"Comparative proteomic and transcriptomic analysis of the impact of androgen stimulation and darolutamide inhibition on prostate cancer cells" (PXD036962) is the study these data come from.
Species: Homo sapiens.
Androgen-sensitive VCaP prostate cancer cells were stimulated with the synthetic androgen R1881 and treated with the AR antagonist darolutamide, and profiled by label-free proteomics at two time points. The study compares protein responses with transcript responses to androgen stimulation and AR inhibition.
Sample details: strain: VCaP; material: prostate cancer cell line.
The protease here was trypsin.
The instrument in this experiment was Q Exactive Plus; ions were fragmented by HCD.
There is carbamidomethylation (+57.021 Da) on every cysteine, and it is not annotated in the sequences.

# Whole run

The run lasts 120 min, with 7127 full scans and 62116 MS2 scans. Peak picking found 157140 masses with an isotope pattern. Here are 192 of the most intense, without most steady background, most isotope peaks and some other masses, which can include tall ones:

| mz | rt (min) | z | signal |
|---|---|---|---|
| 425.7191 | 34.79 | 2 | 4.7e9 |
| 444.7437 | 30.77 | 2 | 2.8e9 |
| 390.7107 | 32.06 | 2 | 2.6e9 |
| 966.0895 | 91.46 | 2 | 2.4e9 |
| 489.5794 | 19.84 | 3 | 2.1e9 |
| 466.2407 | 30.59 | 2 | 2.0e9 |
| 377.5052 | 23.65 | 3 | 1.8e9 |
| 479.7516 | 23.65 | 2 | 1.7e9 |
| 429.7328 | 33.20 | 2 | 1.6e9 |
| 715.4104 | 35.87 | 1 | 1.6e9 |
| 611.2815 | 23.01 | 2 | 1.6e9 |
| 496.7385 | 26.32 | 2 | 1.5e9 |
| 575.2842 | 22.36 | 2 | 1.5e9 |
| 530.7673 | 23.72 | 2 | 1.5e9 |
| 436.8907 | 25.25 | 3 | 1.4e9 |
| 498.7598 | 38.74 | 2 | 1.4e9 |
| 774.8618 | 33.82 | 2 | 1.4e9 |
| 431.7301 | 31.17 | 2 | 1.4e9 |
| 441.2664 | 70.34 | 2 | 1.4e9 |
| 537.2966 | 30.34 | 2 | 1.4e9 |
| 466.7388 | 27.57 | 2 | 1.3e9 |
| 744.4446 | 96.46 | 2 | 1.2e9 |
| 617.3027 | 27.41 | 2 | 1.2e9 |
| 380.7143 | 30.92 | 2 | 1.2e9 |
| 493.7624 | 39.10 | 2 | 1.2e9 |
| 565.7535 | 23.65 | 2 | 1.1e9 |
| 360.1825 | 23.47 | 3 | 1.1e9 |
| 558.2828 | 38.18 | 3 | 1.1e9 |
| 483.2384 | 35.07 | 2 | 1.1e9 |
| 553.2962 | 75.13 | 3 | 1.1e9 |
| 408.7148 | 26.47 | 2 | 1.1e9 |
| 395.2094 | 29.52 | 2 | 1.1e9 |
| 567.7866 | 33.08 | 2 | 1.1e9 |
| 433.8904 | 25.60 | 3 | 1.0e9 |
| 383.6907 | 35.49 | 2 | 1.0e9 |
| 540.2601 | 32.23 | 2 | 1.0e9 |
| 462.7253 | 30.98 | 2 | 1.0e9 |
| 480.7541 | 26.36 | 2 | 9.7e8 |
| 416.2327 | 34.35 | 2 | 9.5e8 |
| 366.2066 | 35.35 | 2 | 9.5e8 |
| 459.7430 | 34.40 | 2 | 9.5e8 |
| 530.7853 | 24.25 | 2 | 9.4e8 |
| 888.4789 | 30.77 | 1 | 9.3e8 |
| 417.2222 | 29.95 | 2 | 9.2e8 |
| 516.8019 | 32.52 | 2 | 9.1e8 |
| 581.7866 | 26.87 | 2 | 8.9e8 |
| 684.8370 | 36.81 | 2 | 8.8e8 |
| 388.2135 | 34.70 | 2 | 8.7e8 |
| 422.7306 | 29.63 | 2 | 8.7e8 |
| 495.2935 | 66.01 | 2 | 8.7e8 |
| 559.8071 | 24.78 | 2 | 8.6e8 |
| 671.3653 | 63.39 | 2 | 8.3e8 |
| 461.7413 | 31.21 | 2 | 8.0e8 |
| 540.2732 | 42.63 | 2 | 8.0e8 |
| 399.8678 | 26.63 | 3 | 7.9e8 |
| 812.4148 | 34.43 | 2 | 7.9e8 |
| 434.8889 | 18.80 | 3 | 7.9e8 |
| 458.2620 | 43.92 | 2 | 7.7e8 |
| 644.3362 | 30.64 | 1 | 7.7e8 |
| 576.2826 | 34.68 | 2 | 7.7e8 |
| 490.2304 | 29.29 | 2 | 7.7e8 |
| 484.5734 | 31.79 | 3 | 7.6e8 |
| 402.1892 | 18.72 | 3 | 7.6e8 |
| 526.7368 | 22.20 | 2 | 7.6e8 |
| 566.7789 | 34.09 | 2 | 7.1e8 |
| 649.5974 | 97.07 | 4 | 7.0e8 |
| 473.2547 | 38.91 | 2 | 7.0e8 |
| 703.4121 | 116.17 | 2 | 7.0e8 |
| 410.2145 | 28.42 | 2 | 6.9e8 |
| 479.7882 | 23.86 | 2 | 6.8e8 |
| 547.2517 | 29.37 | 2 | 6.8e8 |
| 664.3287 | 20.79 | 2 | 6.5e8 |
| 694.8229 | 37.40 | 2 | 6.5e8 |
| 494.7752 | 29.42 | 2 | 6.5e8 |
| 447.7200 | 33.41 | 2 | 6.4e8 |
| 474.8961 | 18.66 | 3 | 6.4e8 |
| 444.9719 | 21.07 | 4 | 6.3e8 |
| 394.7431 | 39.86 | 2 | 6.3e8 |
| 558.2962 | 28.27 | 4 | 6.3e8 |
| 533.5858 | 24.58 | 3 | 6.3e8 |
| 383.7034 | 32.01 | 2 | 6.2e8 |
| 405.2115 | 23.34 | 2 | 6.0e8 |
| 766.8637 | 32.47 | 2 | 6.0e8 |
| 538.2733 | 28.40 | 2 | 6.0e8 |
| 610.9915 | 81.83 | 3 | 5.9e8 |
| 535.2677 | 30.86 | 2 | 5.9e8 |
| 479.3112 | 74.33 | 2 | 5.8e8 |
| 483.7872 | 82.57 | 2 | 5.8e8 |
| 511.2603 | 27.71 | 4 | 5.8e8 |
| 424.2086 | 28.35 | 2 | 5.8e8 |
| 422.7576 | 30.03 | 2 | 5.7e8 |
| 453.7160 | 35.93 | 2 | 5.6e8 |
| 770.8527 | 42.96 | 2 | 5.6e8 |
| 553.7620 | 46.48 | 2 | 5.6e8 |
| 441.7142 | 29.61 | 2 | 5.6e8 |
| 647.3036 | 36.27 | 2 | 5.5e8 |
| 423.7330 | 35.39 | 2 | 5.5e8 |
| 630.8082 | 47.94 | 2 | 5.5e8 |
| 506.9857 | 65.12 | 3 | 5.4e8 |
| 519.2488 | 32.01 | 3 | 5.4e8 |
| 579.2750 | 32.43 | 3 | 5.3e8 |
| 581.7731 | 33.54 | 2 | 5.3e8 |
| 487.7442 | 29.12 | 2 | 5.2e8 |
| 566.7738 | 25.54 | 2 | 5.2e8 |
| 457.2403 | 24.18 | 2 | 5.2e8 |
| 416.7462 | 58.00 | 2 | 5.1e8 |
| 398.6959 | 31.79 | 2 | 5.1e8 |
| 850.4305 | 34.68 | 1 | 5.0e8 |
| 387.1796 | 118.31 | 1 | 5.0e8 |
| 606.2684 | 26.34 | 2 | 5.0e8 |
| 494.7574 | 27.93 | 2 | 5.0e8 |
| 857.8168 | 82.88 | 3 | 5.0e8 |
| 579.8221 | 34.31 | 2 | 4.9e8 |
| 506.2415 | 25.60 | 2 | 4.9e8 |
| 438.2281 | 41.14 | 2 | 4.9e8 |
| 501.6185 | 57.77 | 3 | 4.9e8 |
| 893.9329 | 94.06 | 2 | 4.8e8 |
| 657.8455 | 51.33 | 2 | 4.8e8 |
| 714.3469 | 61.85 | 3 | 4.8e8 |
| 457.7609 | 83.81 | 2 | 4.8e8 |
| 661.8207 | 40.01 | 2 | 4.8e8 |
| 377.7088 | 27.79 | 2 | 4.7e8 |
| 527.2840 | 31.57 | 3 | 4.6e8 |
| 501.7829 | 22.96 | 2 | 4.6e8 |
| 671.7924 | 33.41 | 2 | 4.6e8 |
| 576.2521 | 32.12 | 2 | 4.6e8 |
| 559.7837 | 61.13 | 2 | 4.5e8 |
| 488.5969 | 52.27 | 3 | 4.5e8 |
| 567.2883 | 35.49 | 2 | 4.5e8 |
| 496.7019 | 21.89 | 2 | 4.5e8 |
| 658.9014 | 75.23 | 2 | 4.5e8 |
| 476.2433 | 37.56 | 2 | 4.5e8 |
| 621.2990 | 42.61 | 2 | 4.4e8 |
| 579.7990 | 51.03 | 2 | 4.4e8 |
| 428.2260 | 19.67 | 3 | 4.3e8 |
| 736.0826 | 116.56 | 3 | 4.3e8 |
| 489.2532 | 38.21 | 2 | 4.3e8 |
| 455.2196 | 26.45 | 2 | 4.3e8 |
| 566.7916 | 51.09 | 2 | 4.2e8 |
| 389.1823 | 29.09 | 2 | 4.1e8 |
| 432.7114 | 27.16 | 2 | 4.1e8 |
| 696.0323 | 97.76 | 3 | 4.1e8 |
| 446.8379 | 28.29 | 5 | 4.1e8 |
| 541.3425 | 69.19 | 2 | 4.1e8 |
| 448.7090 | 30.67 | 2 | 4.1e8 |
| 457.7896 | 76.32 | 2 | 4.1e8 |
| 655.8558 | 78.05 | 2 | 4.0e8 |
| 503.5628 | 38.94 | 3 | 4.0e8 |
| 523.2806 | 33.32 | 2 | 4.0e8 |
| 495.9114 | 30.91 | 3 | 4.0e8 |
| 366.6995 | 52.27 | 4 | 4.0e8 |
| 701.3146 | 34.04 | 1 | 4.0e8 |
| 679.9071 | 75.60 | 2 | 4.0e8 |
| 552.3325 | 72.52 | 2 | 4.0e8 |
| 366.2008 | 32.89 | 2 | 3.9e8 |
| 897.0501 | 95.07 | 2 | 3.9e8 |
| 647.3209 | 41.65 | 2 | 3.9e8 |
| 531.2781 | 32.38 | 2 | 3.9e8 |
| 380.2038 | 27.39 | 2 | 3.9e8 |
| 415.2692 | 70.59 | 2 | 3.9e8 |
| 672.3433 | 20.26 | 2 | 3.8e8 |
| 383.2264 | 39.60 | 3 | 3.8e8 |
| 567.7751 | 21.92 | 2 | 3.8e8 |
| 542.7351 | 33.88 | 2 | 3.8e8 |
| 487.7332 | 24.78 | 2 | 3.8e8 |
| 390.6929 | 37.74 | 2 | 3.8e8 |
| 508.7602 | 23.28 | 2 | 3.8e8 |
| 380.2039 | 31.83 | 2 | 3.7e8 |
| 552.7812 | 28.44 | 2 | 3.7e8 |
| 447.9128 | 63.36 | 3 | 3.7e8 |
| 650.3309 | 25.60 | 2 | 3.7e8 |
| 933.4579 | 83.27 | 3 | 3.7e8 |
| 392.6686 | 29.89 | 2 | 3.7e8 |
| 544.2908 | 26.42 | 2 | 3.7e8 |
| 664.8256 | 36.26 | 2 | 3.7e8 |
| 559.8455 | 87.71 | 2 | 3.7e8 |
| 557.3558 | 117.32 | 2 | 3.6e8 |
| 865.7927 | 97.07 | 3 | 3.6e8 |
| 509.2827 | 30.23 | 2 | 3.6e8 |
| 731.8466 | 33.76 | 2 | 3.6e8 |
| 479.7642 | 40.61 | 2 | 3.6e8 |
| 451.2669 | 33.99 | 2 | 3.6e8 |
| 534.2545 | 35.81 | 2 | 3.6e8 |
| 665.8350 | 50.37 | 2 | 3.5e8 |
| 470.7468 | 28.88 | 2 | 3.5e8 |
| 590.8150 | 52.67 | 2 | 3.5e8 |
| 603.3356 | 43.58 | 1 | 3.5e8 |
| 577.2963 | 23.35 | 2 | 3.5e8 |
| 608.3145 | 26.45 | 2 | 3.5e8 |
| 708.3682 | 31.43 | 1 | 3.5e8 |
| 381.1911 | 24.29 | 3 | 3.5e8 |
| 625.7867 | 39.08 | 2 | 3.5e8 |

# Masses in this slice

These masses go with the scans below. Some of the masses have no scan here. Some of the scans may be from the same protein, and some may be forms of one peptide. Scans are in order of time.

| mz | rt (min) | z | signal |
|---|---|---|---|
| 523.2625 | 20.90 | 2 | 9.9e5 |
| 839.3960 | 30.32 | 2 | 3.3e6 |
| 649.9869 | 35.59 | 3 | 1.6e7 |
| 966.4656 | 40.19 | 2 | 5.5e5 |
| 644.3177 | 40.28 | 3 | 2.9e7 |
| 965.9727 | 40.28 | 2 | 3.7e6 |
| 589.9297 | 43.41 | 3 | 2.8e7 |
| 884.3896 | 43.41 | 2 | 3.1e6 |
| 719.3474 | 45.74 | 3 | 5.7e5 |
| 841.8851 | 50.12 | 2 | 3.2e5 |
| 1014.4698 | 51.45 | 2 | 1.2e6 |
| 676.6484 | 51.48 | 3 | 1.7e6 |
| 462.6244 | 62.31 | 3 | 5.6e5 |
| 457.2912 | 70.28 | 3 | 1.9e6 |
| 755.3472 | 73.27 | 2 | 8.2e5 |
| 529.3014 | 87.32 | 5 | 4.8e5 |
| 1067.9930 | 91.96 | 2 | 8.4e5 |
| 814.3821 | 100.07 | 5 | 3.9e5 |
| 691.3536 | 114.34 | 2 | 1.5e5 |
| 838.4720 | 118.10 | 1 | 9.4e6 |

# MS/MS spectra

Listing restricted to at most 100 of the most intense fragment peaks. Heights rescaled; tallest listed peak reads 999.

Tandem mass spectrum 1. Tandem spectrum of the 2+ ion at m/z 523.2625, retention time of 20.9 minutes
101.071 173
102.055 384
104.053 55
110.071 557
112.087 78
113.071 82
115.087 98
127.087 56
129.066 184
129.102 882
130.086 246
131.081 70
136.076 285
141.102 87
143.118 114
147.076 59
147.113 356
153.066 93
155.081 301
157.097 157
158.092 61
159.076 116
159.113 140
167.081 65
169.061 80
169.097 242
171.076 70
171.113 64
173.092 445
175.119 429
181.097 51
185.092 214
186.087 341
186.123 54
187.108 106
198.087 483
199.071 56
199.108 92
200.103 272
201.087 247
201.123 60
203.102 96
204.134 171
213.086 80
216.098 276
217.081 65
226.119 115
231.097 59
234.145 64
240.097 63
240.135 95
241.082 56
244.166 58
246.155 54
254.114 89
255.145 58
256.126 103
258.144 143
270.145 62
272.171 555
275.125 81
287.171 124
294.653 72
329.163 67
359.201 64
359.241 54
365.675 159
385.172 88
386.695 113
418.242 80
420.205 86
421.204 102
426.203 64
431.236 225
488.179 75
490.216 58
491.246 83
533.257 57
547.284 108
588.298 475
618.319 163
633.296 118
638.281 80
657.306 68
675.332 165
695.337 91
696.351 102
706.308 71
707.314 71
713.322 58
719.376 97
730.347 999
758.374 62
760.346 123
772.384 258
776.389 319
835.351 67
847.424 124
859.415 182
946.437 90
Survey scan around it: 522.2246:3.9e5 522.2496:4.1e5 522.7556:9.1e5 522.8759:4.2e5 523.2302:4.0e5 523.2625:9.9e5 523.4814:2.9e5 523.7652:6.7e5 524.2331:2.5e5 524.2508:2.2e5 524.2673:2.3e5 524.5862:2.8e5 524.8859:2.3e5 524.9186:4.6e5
Likeliest peptide: VSSPSPATDGK, 0.99
From: PHD finger protein 20-like protein 1 (PHF20L1, A8MW92)
Peak assignments:
| m/z | ion |
|---|---|
| 129.102 | y1-H2O |
| 130.086 | y1-NH3 |
| 147.113 | y1 |
| 159.113 | a2 |
| 169.097 | b2-H2O |
| 186.123 | y2-H2O |
| 187.108 | b2 |
| 204.134 | y2 |
| 256.126 | b3-H2O |
| 294.653 | y6(2+) |
| 329.163 | y7-H2O(2+) |
| 386.695 | y8(2+) |
| 420.205 | y4 |
| 421.204 | y9-H2O(2+) |
| 491.246 | y5 |
| 588.298 | y6 |
| 675.332 | y7 |
| 772.384 | y8 |
| 859.415 | y9 |

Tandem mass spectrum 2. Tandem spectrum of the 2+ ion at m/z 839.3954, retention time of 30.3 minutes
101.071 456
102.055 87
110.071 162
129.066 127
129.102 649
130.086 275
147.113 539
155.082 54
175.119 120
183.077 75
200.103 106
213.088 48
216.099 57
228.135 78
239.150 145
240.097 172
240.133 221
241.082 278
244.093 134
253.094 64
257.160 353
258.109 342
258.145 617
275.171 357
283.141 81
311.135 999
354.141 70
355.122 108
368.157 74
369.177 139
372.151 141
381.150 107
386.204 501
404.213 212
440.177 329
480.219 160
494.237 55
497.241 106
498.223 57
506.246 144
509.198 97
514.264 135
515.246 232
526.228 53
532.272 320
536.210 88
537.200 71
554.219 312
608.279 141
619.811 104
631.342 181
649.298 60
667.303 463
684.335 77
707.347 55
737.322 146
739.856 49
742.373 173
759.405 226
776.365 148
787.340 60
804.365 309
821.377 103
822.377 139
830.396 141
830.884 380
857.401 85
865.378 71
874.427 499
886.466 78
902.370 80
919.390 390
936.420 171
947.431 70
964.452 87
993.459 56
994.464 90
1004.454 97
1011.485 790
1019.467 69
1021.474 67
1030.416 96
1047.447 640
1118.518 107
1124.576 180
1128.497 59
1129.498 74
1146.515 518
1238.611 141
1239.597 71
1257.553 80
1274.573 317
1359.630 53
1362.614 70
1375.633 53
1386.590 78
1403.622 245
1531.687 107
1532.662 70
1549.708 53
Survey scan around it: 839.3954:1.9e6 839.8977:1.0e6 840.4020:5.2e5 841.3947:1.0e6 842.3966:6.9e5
Likeliest peptide: (pyro)-QAQENLHDQVQEQK, 0.99
From: Early endosome antigen 1 (EEA1, Q15075)
Peak assignments:
| m/z | ion |
|---|---|
| 101.071 | immonium Q |
| 102.055 | immonium E |
| 110.071 | immonium H |
| 129.102 | y1-H2O |
| 130.086 | y1-NH3 |
| 147.113 | y1 |
| 155.082 | a2 |
| 183.077 | b2 |
| 200.103 | int(AQ) |
| 216.099 | int(EN-CO) |
| 228.135 | int(NL) |
| 240.097 | int(QE-H2O) |
| 244.093 | int(EN) |
| 253.094 | int(HD) |
| 257.160 | y2-H2O |
| 258.109 | int(QE) |
| 258.145 | y2-NH3 |
| 275.171 | y2 |
| 283.141 | a3 |
| 311.135 | b3 |
| 354.141 | int(QEN-H2O) |
| 372.151 | int(QEN) |
| 381.150 | int(HDQ) |
| 386.204 | y3-H2O |
| 404.213 | y3 |
| 440.177 | b4 |
| 480.219 | int(NLHD) |
| 494.237 | int(ENLH) |
| 497.241 | y8-H2O(2+) |
| 506.246 | y8(2+) |
| 514.264 | y4-H2O |
| 515.246 | y4-NH3 |
| 526.228 | a5 |
| 532.272 | y4 |
| 536.210 | b5-H2O |
| 537.200 | b5-NH3 |
| 554.219 | b5 |
| 619.811 | y10(2+) |
| 631.342 | y5 |
| 649.298 | b6-H2O |
| 667.303 | b6 |
| 684.335 | y11(2+) |
| 739.856 | y12-NH3(2+) |
| 742.373 | y6-NH3 |
| 759.405 | y6 |
| 776.365 | a7 |
| 787.340 | b7-NH3 |
| 804.365 | b7 |
| 830.396 | parent-H2O(2+) |
| 830.884 | parent-NH3(2+) |
| 857.401 | y7-NH3 |
| 874.427 | y7 |
| 902.370 | b8-NH3 |
| 919.390 | b8 |
| 994.464 | y8-NH3 |
| 1011.485 | y8 |
| 1030.416 | b9-NH3 |
| 1047.447 | b9 |
| 1118.518 | a10 |
| 1124.576 | y9 |
| 1128.497 | b10-H2O |
| 1129.498 | b10-NH3 |
| 1146.515 | b10 |
| 1238.611 | y10 |
| 1257.553 | b11-NH3 |
| 1274.573 | b11 |
| 1386.590 | b12-NH3 |
| 1403.622 | b12 |
| 1531.687 | b13 |
| 1549.708 | y13-NH3 |

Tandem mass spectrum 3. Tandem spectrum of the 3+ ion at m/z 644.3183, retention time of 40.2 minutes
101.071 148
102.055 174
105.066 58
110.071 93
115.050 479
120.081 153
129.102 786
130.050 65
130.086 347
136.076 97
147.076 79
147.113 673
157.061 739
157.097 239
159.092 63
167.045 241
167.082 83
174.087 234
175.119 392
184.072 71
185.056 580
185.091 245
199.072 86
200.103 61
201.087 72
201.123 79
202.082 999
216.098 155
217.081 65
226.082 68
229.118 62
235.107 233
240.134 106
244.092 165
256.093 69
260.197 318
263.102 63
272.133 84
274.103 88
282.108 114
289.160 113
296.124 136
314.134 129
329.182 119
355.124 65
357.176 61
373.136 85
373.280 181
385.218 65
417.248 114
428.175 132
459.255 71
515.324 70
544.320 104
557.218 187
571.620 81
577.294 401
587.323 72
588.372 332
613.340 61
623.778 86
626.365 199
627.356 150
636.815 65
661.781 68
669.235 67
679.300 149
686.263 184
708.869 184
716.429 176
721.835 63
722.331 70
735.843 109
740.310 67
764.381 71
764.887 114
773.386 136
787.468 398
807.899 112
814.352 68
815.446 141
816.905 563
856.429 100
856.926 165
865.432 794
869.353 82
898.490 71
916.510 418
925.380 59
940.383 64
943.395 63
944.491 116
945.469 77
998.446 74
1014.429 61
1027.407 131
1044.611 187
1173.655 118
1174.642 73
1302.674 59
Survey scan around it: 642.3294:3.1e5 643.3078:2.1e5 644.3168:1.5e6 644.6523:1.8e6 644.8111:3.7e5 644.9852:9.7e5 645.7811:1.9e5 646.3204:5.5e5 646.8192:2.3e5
Likeliest peptide: SNPSENEEKEAQSQLIK, 0.99
From: DnaJ homolog subfamily C member 3 (DNAJC3, Q13217)
Peak assignments:
| m/z | ion |
|---|---|
| 101.071 | immonium Q |
| 102.055 | immonium E |
| 129.102 | y1-H2O |
| 130.086 | y1-NH3 |
| 147.113 | y1 |
| 157.097 | int(PS-CO) |
| 167.082 | int(PS-H2O) |
| 174.087 | a2 |
| 184.072 | b2-H2O |
| 185.056 | b2-NH3 |
| 185.091 | int(PS) |
| 199.072 | int(SE-H2O) |
| 200.103 | int(AQ) |
| 201.087 | int(EA) |
| 202.082 | b2 |
| 216.098 | int(QS) |
| 217.081 | int(SE) |
| 226.082 | int(EN-H2O) |
| 244.092 | int(EN) |
| 260.197 | y2 |
| 282.108 | b3-NH3 |
| 296.124 | int(PSE-H2O) |
| 314.134 | int(PSE) |
| 329.182 | int(KEA) |
| 355.124 | int(ENE-H2O) |
| 373.136 | int(ENE) |
| 373.280 | y3 |
| 428.175 | int(NPSE) |
| 557.218 | int(PSENE) |
| 577.294 | y15(3+) |
| 587.323 | y10(2+) |
| 588.372 | y5 |
| 686.263 | int(PSENEE) |
| 708.869 | y12(2+) |
| 716.429 | y6 |
| 764.381 | y13-H2O(2+) |
| 764.887 | y13-H2O(2+)+i |
| 773.386 | y13(2+) |
| 787.468 | y7 |
| 807.899 | y14-H2O(2+) |
| 816.905 | y14(2+) |
| 856.429 | y15-H2O(2+) |
| 856.926 | y15-NH3(2+) |
| 865.432 | y15(2+) |
| 898.490 | y8-H2O |
| 916.510 | y8 |
| 1044.611 | y9 |
| 1173.655 | y10 |

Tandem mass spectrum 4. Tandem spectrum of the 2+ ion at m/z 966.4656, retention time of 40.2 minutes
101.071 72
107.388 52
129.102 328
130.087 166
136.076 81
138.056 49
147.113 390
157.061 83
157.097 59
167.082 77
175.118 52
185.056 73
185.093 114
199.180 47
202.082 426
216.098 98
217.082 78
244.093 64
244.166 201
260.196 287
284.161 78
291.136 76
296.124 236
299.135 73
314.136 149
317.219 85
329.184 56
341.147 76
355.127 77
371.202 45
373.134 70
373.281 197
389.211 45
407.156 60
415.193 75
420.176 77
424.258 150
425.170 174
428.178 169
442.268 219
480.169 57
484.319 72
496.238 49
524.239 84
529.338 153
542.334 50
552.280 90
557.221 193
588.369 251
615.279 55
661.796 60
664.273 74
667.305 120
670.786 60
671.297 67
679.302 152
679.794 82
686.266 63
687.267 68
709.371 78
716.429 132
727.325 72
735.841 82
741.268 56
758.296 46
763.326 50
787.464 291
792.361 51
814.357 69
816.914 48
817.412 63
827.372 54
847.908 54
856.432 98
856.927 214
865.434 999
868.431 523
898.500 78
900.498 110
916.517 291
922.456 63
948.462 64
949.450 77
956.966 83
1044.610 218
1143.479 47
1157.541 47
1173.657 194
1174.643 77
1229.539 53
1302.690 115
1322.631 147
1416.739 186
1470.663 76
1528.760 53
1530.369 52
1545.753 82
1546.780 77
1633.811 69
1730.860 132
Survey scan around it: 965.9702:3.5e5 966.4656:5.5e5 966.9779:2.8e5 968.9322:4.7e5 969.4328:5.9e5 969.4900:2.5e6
Likeliest peptide: SNPSENEEKEAQSQLIK isolated at M+1, 0.90
From: DnaJ homolog subfamily C member 3 (DNAJC3, Q13217)
Peak assignments:
| m/z | ion |
|---|---|
| 101.071 | immonium Q |
| 129.102 | y1-H2O |
| 130.087 | y1-NH3 |
| 147.113 | y1 |
| 157.097 | int(PS-CO) |
| 167.082 | int(PS-H2O) |
| 185.056 | b2-NH3 |
| 185.093 | int(PS) |
| 202.082 | b2 |
| 216.098 | int(QS) |
| 217.082 | int(SE) |
| 244.093 | int(EN) |
| 260.196 | y2 |
| 296.124 | int(PSE-H2O) |
| 299.135 | b3 |
| 314.136 | int(PSE) |
| 329.184 | int(KEA) |
| 355.127 | int(ENE-H2O) |
| 373.134 | int(ENE) |
| 373.281 | y3 |
| 415.193 | int(AQSQ) |
| 428.178 | int(NPSE) |
| 442.268 | int(SQLI) |
| 484.319 | y4-NH3 |
| 557.221 | int(PSENE) |
| 588.369 | y5 |
| 686.266 | int(PSENEE) |
| 687.267 | int(PSENEE)+i |
| 716.429 | y6 |
| 741.268 | b7-NH3 |
| 758.296 | b7 |
| 787.464 | y7 |
| 816.914 | y14(2+) |
| 817.412 | y14(2+)+i |
| 827.372 | b15-H2O(2+) |
| 856.432 | y15-H2O(2+) |
| 856.927 | y15-NH3(2+) |
| 865.434 | y15(2+) |
| 898.500 | y8-H2O |
| 916.517 | y8 |
| 922.456 | y16(2+) |
| 956.966 | parent-H2O(2+) |
| 1044.610 | y9 |
| 1173.657 | y10 |
| 1302.690 | y11 |
| 1416.739 | y12 |
| 1528.760 | y13-NH3 |
| 1545.753 | y13 |

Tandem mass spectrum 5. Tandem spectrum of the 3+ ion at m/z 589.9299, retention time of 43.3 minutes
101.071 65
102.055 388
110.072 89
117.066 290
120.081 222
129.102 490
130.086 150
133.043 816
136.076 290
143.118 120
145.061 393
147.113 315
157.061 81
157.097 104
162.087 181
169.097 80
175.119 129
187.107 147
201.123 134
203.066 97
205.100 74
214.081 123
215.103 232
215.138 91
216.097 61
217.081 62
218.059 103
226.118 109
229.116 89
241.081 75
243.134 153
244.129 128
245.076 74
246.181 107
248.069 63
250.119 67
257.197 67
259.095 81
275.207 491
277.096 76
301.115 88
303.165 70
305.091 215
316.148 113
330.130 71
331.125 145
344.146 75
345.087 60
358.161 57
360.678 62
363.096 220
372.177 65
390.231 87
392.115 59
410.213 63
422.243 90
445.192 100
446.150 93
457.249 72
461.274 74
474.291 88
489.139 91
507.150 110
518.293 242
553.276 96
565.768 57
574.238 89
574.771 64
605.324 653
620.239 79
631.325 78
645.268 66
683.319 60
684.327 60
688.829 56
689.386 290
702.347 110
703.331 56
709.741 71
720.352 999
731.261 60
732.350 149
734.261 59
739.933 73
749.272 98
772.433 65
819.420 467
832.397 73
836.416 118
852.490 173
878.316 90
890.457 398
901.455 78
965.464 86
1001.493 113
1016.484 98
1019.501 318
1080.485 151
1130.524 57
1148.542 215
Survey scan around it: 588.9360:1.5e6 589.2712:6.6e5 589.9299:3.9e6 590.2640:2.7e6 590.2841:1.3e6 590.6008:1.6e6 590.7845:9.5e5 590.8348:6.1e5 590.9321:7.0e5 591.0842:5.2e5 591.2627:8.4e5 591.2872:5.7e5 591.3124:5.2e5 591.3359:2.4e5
Likeliest peptide: SGCSDLEEAVDSGADKK, 0.99
From: Golgi-specific brefeldin A-resistance guanine nucleotide exchange factor 1 (GBF1, Q92538)
Peak assignments:
| m/z | ion |
|---|---|
| 102.055 | immonium E |
| 117.066 | a2 |
| 129.102 | y1-H2O |
| 130.086 | y1-NH3 |
| 133.043 | immonium C(cam) |
| 145.061 | b2 |
| 147.113 | y1 |
| 187.107 | y3-NH3(2+) |
| 201.123 | int(DL-CO) |
| 203.066 | int(SD) |
| 215.103 | int(VD) |
| 215.138 | int(LE-CO) |
| 216.097 | int(SGA) |
| 218.059 | int(GC) |
| 229.116 | int(DL) |
| 243.134 | int(LE) |
| 244.129 | int(DK) |
| 248.069 | int(CS) |
| 257.197 | y2-H2O |
| 275.207 | y2 |
| 277.096 | a3 |
| 303.165 | y6(2+) |
| 305.091 | b3 |
| 316.148 | int(SDL) |
| 330.130 | int(EEA) |
| 331.125 | int(DSGA) |
| 345.087 | int(CSD-H2O) |
| 358.161 | int(DLE) |
| 360.678 | y7(2+) |
| 363.096 | int(CSD) |
| 372.177 | int(LEE) |
| 390.231 | y3 |
| 410.213 | y8(2+) |
| 445.192 | int(SDLE) |
| 461.274 | y4 |
| 489.139 | b5-H2O |
| 507.150 | b5 |
| 518.293 | y5 |
| 565.768 | y11-H2O(2+) |
| 574.771 | y11(2+) |
| 605.324 | y6 |
| 620.239 | b6 |
| 688.829 | y13(2+) |
| 702.347 | y7-H2O |
| 703.331 | y7-NH3 |
| 720.352 | y7 |
| 731.261 | b7-H2O |
| 732.350 | y14(2+) |
| 749.272 | b7 |
| 819.420 | y8 |
| 878.316 | b8 |
| 890.457 | y9 |
| 1001.493 | y10-H2O |
| 1019.501 | y10 |
| 1130.524 | y11-H2O |
| 1148.542 | y11 |

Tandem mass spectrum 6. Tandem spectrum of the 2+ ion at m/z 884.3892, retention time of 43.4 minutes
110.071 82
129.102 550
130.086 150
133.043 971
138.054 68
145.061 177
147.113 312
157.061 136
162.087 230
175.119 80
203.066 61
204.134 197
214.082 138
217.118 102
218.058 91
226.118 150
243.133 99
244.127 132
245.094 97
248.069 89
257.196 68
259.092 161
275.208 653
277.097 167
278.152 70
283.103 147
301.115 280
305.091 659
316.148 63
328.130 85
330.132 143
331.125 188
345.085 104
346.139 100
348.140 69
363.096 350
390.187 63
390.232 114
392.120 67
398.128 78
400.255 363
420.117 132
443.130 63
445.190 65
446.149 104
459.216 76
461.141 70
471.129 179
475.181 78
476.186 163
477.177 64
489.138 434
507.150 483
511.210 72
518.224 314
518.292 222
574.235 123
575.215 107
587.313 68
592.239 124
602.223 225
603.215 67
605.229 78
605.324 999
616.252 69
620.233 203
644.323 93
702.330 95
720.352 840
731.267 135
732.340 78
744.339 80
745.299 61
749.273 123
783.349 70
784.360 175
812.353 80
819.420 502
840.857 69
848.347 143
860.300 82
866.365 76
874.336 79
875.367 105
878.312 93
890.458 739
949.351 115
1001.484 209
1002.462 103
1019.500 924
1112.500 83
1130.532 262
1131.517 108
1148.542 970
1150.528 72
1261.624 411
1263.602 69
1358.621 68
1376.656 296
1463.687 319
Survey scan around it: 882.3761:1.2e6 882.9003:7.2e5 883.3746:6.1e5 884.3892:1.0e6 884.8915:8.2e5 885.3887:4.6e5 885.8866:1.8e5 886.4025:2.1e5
The same neutral mass as scan 5, in a different charge state and at about the same time. Shared peaks include scan 5's y5, y6, y7, y8, y9, y10, y11 and y14(2+).
Likeliest peptide: SGCSDLEEAVDSGADKK, 0.99
From: Golgi-specific brefeldin A-resistance guanine nucleotide exchange factor 1 (GBF1, Q92538)
Peak assignments:
| m/z | ion |
|---|---|
| 129.102 | y1-H2O |
| 130.086 | y1-NH3 |
| 133.043 | immonium C(cam) |
| 145.061 | b2 |
| 147.113 | y1 |
| 203.066 | int(SD) |
| 218.058 | int(GC) |
| 243.133 | int(LE) |
| 244.127 | int(DK) |
| 248.069 | int(CS) |
| 257.196 | y2-H2O |
| 259.092 | int(EE) |
| 275.208 | y2 |
| 277.097 | a3 |
| 305.091 | b3 |
| 316.148 | int(SDL) |
| 331.125 | int(DSGA) |
| 345.085 | int(CSD-H2O) |
| 363.096 | int(CSD) |
| 390.232 | y3 |
| 392.120 | b4 |
| 420.117 | int(GCSD) |
| 445.190 | int(SDLE) |
| 489.138 | b5-H2O |
| 507.150 | b5 |
| 518.292 | y5 |
| 587.313 | y6-H2O |
| 592.239 | a6 |
| 602.223 | b6-H2O |
| 605.324 | y6 |
| 620.233 | b6 |
| 720.352 | y7 |
| 731.267 | b7-H2O |
| 732.340 | y14(2+) |
| 749.273 | b7 |
| 812.353 | y15(2+) |
| 819.420 | y8 |
| 860.300 | b8-H2O |
| 878.312 | b8 |
| 890.458 | y9 |
| 949.351 | b9 |
| 1001.484 | y10-H2O |
| 1019.500 | y10 |
| 1130.532 | y11-H2O |
| 1131.517 | y11-NH3 |
| 1148.542 | y11 |
| 1261.624 | y12 |
| 1376.656 | y13 |
| 1463.687 | y14 |

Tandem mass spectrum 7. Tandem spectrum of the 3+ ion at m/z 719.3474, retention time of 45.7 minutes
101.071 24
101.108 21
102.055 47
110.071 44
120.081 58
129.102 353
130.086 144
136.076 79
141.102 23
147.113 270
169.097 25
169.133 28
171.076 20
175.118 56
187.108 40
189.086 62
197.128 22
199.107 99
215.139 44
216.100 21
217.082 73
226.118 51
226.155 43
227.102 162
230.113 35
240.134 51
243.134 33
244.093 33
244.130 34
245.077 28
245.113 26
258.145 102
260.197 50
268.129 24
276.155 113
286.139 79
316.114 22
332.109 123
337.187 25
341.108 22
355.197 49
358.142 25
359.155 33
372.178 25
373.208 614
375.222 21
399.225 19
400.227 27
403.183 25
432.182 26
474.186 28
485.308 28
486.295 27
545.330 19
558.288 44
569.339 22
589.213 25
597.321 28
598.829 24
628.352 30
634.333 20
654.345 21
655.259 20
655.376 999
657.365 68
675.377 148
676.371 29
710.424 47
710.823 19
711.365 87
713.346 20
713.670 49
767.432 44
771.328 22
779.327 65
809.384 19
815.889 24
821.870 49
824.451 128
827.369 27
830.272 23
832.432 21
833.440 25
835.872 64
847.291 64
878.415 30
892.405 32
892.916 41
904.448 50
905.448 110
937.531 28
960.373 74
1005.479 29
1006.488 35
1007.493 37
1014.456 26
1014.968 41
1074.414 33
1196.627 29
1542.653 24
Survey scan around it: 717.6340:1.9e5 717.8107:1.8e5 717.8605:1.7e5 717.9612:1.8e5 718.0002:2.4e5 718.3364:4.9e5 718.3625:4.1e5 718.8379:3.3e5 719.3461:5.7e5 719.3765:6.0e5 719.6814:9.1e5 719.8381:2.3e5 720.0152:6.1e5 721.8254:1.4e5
Likeliest peptide: KDDDDEEIGGPKEELIPEK, 0.99
From: N-alpha-acetyltransferase 15, NatA auxiliary subunit (NAA15, Q9BXJ9)
Peak assignments:
| m/z | ion |
|---|---|
| 101.108 | a1 |
| 102.055 | immonium E |
| 129.102 | y1-H2O |
| 130.086 | y1-NH3 |
| 147.113 | y1 |
| 171.076 | b3-H2O(2+) |
| 187.108 | y3(2+) |
| 215.139 | int(EI-CO) |
| 217.082 | int(DE-CO) |
| 226.118 | b2-H2O |
| 226.155 | int(PK) |
| 227.102 | b2-NH3 |
| 243.134 | int(EI) |
| 244.130 | b2 |
| 245.077 | int(DE) |
| 258.145 | y2-H2O |
| 276.155 | y2 |
| 355.197 | y3-H2O |
| 359.155 | b3 |
| 372.178 | int(EEI) |
| 373.208 | y3 |
| 474.186 | b4 |
| 486.295 | y4 |
| 589.213 | b5 |
| 597.321 | int(PKEEL) |
| 598.829 | y11(2+) |
| 655.376 | y12(2+) |
| 713.346 | parent-H2O(3+) |
| 713.670 | parent-NH3(3+) |
| 779.327 | b14(2+) |
| 827.369 | b15-NH3(2+) |
| 830.272 | b7-NH3 |
| 835.872 | b15(2+) |
| 847.291 | b7 |
| 892.405 | b16(2+) |
| 960.373 | b8 |
| 1005.479 | b18(2+) |
| 1014.456 | y18(2+) |
| 1074.414 | b10 |

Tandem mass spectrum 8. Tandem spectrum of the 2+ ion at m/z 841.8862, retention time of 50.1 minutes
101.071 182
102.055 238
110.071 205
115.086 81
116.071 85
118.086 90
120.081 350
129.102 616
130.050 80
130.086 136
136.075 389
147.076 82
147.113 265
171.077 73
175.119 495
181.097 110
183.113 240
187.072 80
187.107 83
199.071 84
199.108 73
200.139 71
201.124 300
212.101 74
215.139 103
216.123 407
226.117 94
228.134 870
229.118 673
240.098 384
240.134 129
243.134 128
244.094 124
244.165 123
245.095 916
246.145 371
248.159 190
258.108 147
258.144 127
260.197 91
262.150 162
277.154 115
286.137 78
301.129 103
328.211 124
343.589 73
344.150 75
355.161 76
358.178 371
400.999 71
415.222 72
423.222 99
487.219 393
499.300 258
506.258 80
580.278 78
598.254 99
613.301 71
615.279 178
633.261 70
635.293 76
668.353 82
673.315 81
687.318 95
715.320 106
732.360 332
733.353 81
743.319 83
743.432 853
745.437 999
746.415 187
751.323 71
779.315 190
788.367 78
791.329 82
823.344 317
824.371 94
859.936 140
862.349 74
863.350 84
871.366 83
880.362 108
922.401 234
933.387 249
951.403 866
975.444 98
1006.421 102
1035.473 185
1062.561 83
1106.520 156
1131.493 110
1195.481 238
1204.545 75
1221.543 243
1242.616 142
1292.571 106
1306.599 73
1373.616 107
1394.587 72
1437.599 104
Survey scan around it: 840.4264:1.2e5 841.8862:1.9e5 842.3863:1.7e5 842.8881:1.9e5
Likeliest peptide: KEDYNETAPM(ox)LEQV, 0.99
From: a variant or close relative of PHD finger protein 20-like protein 1 (PHF20L1, A8MW92)
Peak assignments:
| m/z | ion |
|---|---|
| 101.071 | immonium Q |
| 102.055 | immonium E |
| 118.086 | y1 |
| 136.075 | immonium Y |
| 228.134 | y2-H2O |
| 229.118 | y2-NH3 |
| 240.134 | b2-H2O |
| 246.145 | y2 |
| 258.144 | b2 |
| 355.161 | b3-H2O |
| 358.178 | int(PM(ox)L) |
| 487.219 | int(PM(ox)LE) |
| 598.254 | b10(2+) |
| 615.279 | int(PM(ox)LEQ) |
| 633.261 | b5-NH3 |
| 715.320 | y6-NH3 |
| 732.360 | y6 |
| 751.323 | a6 |
| 779.315 | b6 |
| 862.349 | b7-H2O |
| 863.350 | b7-NH3 |
| 880.362 | b7 |
| 933.387 | b8-H2O |
| 951.403 | b8 |
| 1131.493 | b10-CH4SO |
| 1195.481 | b10 |
| 1292.571 | y11-H2O |
| 1373.616 | b12-CH4SO |
| 1437.599 | b12 |

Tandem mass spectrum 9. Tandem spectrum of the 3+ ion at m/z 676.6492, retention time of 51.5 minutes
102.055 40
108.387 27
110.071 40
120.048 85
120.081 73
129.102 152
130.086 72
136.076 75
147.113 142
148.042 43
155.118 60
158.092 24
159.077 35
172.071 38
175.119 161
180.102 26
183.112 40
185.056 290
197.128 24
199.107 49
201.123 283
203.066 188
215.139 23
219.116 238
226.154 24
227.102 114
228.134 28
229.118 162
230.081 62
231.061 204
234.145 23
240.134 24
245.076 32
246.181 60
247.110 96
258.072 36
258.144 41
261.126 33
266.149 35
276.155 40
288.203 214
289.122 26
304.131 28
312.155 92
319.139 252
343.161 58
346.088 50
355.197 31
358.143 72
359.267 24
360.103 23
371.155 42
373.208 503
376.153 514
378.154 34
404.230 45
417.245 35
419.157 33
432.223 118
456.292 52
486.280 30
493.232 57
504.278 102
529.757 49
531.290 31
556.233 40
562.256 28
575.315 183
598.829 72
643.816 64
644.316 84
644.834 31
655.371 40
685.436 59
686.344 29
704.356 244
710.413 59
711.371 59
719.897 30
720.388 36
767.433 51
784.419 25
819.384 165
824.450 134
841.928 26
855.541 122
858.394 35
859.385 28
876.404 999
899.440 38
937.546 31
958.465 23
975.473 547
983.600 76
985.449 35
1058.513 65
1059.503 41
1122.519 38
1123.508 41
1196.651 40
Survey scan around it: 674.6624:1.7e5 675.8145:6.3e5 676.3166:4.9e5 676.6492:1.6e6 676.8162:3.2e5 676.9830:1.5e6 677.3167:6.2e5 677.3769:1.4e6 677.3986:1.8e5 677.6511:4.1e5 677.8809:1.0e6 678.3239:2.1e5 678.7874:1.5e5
Against scan 7, this peptide measures about 128.09 Da lighter. Recurring here: that scan's y1, y2, y3, y11(2+) and y12(2+). Shifted by that mass: that scan's b3 to 231.061 (b2 here), b4 to 346.088 (b3 here).
Likeliest peptide: DDDDEEIGGPKEELIPEK, 0.99
From: N-alpha-acetyltransferase 15, NatA auxiliary subunit (NAA15, Q9BXJ9)
Peak assignments:
| m/z | ion |
|---|---|
| 102.055 | immonium E |
| 129.102 | y1-H2O |
| 130.086 | y1-NH3 |
| 147.113 | y1 |
| 203.066 | a2 |
| 231.061 | b2 |
| 258.144 | y2-H2O |
| 276.155 | y2 |
| 346.088 | b3 |
| 355.197 | y3-H2O |
| 373.208 | y3 |
| 598.829 | y11(2+) |
| 655.371 | y12(2+) |
| 710.413 | y6-H2O |
| 719.897 | y13(2+) |
| 784.419 | y14(2+) |
| 841.928 | y15(2+) |
| 899.440 | y16(2+) |
| 1196.651 | y11 |
Looks chimeric with: DLM(ox)VGDEASELR (2+, m/z 675.81): y1 175.119, b2 229.118, y2 288.203, b3 376.153, y3 417.245, y4 504.278, y5 575.315, y6 704.356, y7 819.384, y8 876.404, y9 975.473

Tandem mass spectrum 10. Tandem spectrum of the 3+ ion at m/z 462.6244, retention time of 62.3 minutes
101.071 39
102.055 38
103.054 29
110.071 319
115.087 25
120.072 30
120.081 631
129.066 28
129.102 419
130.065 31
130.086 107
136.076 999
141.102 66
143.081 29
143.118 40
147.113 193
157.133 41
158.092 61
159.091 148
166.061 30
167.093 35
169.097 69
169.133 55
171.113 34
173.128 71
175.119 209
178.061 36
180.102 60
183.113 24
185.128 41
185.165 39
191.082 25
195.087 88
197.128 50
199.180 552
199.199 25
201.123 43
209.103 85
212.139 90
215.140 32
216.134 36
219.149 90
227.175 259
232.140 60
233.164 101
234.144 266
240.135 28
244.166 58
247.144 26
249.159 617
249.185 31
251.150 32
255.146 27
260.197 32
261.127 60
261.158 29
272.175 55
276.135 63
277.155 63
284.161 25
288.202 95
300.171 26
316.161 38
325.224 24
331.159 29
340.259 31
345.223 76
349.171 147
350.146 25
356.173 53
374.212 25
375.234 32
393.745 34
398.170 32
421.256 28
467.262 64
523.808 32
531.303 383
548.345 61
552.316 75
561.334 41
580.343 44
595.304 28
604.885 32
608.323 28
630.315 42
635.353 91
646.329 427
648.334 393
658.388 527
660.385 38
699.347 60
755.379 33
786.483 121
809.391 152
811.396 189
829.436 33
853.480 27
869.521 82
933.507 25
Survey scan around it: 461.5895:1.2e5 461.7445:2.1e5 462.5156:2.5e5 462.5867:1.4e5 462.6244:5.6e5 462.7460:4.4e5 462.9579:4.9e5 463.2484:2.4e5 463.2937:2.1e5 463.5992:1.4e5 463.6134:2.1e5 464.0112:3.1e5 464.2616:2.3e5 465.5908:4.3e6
Likeliest peptide: ILLLM(ox)KPSVLSR, 0.98
From: Golgi-specific brefeldin A-resistance guanine nucleotide exchange factor 1 (GBF1, Q92538)
Peak assignments:
| m/z | ion |
|---|---|
| 158.092 | y1-NH3 |
| 175.119 | y1 |
| 199.180 | a2 |
| 227.175 | b2 |
| 340.259 | b3 |
| 375.234 | y3 |
| 393.745 | y7(2+) |
| 467.262 | y8(2+) |
| 523.808 | y9(2+) |
| 548.345 | y10-CH4SO(2+) |
| 561.334 | y5 |
| 580.343 | y10(2+) |
| 658.388 | y6 |
| 786.483 | y7 |
| 869.521 | y8-CH4SO |
Looks chimeric with: LYDWGLR (2+, m/z 461.74): b2 277.155, y2 288.202, y3 345.223, y4 531.303, y5 646.329, y6 809.391

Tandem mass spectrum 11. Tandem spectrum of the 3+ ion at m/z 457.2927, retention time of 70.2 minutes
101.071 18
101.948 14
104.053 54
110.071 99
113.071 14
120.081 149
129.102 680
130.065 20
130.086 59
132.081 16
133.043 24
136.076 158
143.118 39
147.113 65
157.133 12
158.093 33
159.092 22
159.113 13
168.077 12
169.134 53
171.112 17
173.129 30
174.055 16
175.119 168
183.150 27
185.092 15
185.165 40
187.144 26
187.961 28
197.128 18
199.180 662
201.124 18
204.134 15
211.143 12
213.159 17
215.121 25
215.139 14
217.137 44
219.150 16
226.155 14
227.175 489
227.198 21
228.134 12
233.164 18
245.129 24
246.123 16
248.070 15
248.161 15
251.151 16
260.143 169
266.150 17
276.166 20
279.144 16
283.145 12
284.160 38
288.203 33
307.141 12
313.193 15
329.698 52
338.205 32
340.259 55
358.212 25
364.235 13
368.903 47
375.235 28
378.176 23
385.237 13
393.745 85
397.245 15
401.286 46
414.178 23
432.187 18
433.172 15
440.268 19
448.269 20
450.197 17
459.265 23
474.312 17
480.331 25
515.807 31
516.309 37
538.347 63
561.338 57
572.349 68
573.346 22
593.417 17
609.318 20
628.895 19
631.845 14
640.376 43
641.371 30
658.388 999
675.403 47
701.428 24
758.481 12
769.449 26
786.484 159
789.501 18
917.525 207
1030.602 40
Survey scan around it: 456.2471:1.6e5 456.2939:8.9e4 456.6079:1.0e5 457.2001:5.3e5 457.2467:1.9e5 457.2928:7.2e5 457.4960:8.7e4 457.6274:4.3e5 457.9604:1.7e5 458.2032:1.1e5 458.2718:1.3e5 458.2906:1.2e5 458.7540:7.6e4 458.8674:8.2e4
Compared with scan 10, the neutral mass is about 16.00 Da lighter. Shared peaks include scan 10's b2, b3, y1, y3, y5, y6, y7 and y7(2+). Moved by the same mass, divided by the ion's charge: scan 10's y8(2+) to 459.265, y9(2+) to 515.807, y10(2+) to 572.349.
Likeliest peptide: ILLLMKPSVLSR, 0.99
From: Golgi-specific brefeldin A-resistance guanine nucleotide exchange factor 1 (GBF1, Q92538)
Peak assignments:
| m/z | ion |
|---|---|
| 104.053 | immonium M |
| 158.093 | y1-NH3 |
| 173.129 | int(LS-CO) |
| 175.119 | y1 |
| 185.092 | int(PS) |
| 185.165 | int(VL-CO) |
| 199.180 | a2 |
| 201.124 | int(LS) |
| 213.159 | int(VL) |
| 226.155 | int(KP) |
| 227.175 | b2 |
| 260.143 | int(MK) |
| 266.150 | int(PSV-H2O) |
| 284.160 | int(PSV) |
| 329.698 | y6(2+) |
| 340.259 | b3 |
| 358.212 | y3-NH3 |
| 375.235 | y3 |
| 393.745 | y7(2+) |
| 397.245 | int(PSVL) |
| 440.268 | b8-NH3(2+) |
| 459.265 | y8(2+) |
| 515.807 | y9(2+) |
| 516.309 | y9(2+)+i |
| 561.338 | y5 |
| 572.349 | y10(2+) |
| 628.895 | y11(2+) |
| 640.376 | y6-H2O |
| 658.388 | y6 |
| 769.449 | y7-NH3 |
| 786.484 | y7 |
| 917.525 | y8 |
| 1030.602 | y9 |

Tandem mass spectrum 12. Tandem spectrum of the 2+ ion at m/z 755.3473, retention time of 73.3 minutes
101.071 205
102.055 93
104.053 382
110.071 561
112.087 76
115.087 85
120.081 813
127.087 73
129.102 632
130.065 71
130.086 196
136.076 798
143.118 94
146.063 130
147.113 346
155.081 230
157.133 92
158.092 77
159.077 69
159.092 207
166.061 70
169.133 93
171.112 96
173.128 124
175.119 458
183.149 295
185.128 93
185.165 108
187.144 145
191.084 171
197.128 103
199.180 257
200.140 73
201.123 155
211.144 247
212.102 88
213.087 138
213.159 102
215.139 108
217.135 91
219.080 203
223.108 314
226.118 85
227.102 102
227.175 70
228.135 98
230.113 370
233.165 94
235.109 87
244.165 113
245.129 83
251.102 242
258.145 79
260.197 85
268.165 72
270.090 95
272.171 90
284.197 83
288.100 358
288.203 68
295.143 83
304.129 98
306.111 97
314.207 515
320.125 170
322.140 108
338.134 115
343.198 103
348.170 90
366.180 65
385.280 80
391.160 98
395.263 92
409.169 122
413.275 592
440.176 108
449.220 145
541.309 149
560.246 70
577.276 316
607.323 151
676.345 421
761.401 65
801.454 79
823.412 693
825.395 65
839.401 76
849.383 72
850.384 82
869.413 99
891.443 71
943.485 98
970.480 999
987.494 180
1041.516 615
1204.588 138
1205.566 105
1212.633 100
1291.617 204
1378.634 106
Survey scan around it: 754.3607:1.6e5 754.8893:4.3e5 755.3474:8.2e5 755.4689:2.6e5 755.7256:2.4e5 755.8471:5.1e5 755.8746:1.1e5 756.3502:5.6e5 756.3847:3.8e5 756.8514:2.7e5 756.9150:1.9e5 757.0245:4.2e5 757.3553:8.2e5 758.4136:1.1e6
Likeliest peptide: not identified

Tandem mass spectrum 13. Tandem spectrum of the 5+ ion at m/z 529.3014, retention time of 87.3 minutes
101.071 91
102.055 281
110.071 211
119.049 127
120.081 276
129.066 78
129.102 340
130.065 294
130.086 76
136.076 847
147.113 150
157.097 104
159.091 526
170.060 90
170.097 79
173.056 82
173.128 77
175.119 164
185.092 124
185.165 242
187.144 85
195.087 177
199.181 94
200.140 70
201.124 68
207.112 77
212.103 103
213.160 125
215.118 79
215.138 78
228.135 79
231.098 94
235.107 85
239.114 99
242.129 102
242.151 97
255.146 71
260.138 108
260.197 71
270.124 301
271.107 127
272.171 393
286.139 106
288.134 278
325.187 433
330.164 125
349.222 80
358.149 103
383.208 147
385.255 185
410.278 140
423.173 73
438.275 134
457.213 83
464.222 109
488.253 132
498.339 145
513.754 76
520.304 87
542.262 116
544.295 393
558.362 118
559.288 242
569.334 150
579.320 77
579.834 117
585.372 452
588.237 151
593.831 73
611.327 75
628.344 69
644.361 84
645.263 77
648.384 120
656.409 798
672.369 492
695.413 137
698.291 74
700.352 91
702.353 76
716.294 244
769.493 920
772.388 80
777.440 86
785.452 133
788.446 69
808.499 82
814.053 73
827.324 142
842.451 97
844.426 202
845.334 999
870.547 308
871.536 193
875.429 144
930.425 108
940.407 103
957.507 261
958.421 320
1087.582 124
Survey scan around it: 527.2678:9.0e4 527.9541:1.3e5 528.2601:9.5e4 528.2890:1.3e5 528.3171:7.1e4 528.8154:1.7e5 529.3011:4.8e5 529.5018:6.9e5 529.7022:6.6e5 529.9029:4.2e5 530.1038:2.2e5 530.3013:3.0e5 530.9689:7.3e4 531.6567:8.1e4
Likeliest peptide: IVSTHHLLADVYGVTEVLHGLQLK, 0.90
From: PHD finger protein 20-like protein 1 (PHF20L1, A8MW92)
Peak assignments:
| m/z | ion |
|---|---|
| 101.071 | immonium Q |
| 102.055 | immonium E |
| 110.071 | immonium H |
| 129.102 | y1-H2O |
| 130.086 | y1-NH3 |
| 136.076 | immonium Y |
| 147.113 | y1 |
| 185.165 | a2 |
| 213.160 | b2 |
| 260.197 | y2 |
| 544.295 | b10(2+) |
| 558.362 | y5 |
| 569.334 | y10(2+) |
| 593.831 | b11(2+) |
| 695.413 | y6 |
| 788.446 | b7 |
| 808.499 | y7 |
| 1087.582 | b10 |

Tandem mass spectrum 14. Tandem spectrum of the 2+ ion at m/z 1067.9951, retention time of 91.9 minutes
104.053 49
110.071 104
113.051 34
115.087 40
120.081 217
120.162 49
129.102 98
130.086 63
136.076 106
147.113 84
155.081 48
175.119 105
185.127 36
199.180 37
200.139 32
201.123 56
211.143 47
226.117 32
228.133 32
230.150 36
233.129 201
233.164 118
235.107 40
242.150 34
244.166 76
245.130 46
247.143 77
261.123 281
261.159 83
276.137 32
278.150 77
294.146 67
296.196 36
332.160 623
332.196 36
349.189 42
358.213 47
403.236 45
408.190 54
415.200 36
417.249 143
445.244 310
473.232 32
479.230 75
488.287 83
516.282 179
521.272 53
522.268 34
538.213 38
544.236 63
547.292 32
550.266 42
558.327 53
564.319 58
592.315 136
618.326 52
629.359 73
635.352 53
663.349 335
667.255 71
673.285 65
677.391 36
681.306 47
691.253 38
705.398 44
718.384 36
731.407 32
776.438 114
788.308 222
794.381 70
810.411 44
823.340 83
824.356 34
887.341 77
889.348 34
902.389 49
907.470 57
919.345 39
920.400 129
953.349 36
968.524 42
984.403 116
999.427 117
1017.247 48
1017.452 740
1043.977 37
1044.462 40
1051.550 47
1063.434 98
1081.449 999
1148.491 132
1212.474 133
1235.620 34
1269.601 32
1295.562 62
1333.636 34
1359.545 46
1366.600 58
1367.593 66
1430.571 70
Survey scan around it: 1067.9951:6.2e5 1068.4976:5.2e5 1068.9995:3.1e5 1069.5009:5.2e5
Likeliest peptide: LFPYALAFMPPGYEEDM(ox)K, 0.99
From: N-alpha-acetyltransferase 15, NatA auxiliary subunit (NAA15, Q9BXJ9)
Peak assignments:
| m/z | ion |
|---|---|
| 104.053 | immonium M |
| 120.081 | immonium F |
| 129.102 | y1-H2O |
| 130.086 | y1-NH3 |
| 136.076 | immonium Y |
| 147.113 | y1 |
| 230.150 | y2-CH4SO |
| 233.164 | a2 |
| 261.159 | b2 |
| 276.137 | y2-H2O |
| 294.146 | y2 |
| 332.160 | int(PYA) |
| 332.196 | int(LAF) |
| 358.213 | b3 |
| 408.190 | int(FPY) |
| 445.244 | int(PYAL) |
| 479.230 | int(FPYA) |
| 516.282 | int(PYALA) |
| 521.272 | b4 |
| 538.213 | y4 |
| 544.236 | int(PPGYE) |
| 564.319 | a5 |
| 592.315 | b5 |
| 663.349 | int(PYALAF) |
| 667.255 | y5 |
| 673.285 | int(PPGYEE) |
| 691.253 | int(PGYEED) |
| 705.398 | b6 |
| 776.438 | b7 |
| 823.340 | y7-CH4SO |
| 887.341 | y7 |
| 920.400 | y8-CH4SO |
| 984.403 | y8 |
| 1017.452 | y9-CH4SO |
| 1063.434 | y9-H2O |
| 1081.449 | y9 |
| 1148.491 | y10-CH4SO |
| 1212.474 | y10 |
| 1295.562 | y11-CH4SO |
| 1359.545 | y11 |
| 1366.600 | y12-CH4SO |
| 1367.593 | y12-CH4SO+i |
| 1430.571 | y12 |

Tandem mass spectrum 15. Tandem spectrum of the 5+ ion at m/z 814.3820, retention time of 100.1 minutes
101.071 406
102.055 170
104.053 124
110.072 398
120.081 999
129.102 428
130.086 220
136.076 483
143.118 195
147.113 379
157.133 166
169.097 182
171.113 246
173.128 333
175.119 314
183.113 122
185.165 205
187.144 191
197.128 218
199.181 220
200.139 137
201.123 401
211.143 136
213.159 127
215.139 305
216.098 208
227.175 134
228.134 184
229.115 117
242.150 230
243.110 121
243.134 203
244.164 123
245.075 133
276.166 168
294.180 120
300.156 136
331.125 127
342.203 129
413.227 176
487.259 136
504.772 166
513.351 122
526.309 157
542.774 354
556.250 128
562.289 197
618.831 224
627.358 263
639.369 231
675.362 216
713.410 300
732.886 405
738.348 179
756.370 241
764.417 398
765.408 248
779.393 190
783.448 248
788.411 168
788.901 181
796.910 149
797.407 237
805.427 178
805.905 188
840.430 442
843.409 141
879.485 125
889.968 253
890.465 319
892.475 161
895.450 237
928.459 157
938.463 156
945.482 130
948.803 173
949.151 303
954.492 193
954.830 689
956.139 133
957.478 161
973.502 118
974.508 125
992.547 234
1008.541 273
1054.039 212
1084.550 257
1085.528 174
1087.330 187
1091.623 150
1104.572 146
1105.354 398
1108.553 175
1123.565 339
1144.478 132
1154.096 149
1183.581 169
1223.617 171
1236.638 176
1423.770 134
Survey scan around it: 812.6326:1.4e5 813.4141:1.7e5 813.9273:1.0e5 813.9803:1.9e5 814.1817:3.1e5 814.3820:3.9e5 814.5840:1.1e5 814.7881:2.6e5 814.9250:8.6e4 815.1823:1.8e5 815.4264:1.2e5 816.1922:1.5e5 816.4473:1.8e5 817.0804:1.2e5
Likeliest peptide: GGQSDDDEDEGVPASYHTVSLQVSQDLLDLMHTLHTR isolated at M+2, 0.98
From: Golgi-specific brefeldin A-resistance guanine nucleotide exchange factor 1 (GBF1, Q92538)
Peak assignments:
| m/z | ion |
|---|---|
| 101.071 | immonium Q |
| 102.055 | immonium E |
| 104.053 | immonium M |
| 110.072 | immonium H |
| 136.076 | immonium Y |
| 175.119 | y1 |
| 243.110 | b3 |
| 276.166 | y2 |
| 331.125 | int(QSD) |
| 342.203 | int(DLL) |
| 413.227 | y3 |
| 504.772 | y8(2+) |
| 526.309 | y4 |
| 556.250 | int(PASYH) |
| 562.289 | y9(2+) |
| 618.831 | y10(2+) |
| 627.358 | y5 |
| 675.362 | y11(2+) |
| 732.886 | y12(2+) |
| 764.417 | y6 |
| 788.411 | y13-NH3(2+) |
| 796.910 | y13(2+) |
| 797.407 | y13(2+)+i |
| 840.430 | y14(2+) |
| 889.968 | y15(2+) |
| 890.465 | y15(2+)+i |
| 895.450 | y7 |
| 945.482 | y16-NH3(2+) |
| 954.830 | y25(3+) |
| 1008.541 | y8 |
| 1054.039 | y18(2+) |
| 1087.330 | b11-H2O |
| 1105.354 | b11 |
| 1123.565 | y9 |
| 1144.478 | b22(2+) |
| 1154.096 | y20(2+) |
| 1236.638 | y10 |

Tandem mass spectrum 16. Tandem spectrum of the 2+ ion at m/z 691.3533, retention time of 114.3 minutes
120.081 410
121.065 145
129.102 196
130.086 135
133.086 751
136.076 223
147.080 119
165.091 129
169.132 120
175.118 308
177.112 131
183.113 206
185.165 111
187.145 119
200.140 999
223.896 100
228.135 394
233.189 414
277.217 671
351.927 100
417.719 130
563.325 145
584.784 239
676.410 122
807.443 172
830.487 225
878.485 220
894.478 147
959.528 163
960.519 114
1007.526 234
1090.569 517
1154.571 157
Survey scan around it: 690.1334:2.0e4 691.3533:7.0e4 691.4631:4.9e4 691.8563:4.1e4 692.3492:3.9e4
Likeliest peptide: NIM(ox)EAMLQLFR, 0.99
From: Golgi-specific brefeldin A-resistance guanine nucleotide exchange factor 1 (GBF1, Q92538)
Peak assignments:
| m/z | ion |
|---|---|
| 120.081 | immonium F |
| 175.118 | y1 |
| 200.140 | a2 |
| 228.135 | b2 |
| 563.325 | y4 |
| 676.410 | y5 |
| 807.443 | y6 |
| 878.485 | y7 |
| 1007.526 | y8 |
| 1090.569 | y9-CH4SO |
| 1154.571 | y9 |

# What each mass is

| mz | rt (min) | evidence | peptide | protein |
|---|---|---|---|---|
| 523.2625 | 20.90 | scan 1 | VSSPSPATDGK | PHF20L1 |
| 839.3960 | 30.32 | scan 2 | (pyro)-QAQENLHDQVQEQK | EEA1 |
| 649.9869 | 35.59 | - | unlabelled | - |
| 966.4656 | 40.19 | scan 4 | SNPSENEEKEAQSQLIK isolated at M+1 | DNAJC3 |
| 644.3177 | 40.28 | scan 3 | SNPSENEEKEAQSQLIK | DNAJC3 |
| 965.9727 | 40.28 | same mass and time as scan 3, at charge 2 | SNPSENEEKEAQSQLIK | DNAJC3 |
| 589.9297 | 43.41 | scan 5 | SGCSDLEEAVDSGADKK | GBF1 |
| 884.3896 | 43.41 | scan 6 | SGCSDLEEAVDSGADKK | GBF1 |
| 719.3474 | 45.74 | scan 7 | KDDDDEEIGGPKEELIPEK | NAA15 |
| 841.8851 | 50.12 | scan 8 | KEDYNETAPM(ox)LEQV | a variant or close relative of PHF20L1 |
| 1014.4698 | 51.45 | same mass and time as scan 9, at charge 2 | DDDDEEIGGPKEELIPEK | NAA15 |
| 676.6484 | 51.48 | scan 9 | DDDDEEIGGPKEELIPEK | NAA15 |
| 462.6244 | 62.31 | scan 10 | ILLLM(ox)KPSVLSR | GBF1 |
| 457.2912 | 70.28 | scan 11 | ILLLMKPSVLSR | GBF1 |
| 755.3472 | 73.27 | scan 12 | unlabelled | - |
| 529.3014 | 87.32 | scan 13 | IVSTHHLLADVYGVTEVLHGLQLK | PHF20L1 |
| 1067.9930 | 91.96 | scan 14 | LFPYALAFMPPGYEEDM(ox)K | NAA15 |
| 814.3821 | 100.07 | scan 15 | GGQSDDDEDEGVPASYHTVSLQVSQDLLDLMHTLHTR isolated at M+2 | GBF1 |
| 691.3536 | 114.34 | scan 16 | NIM(ox)EAMLQLFR | GBF1 |
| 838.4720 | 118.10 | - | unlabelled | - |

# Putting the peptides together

- Scans 1, 8 and 13: 3 peptides of PHD finger protein 20-like protein 1 (PHF20L1, A8MW92) or of its close relatives.
- Scans 5, 6, 10, 11, 15 and 16: 4 peptides of Golgi-specific brefeldin A-resistance guanine nucleotide exchange factor 1 (GBF1, Q92538). These scans cover residues 660-676, 1030-1040, 1227-1238 and 1473-1509 of its 1860 residues.
- Scans 7, 9 and 14: 3 peptides of N-alpha-acetyltransferase 15, NatA auxiliary subunit (NAA15, Q9BXJ9). These scans cover residues 628-646 and 831-848 of its 866 residues.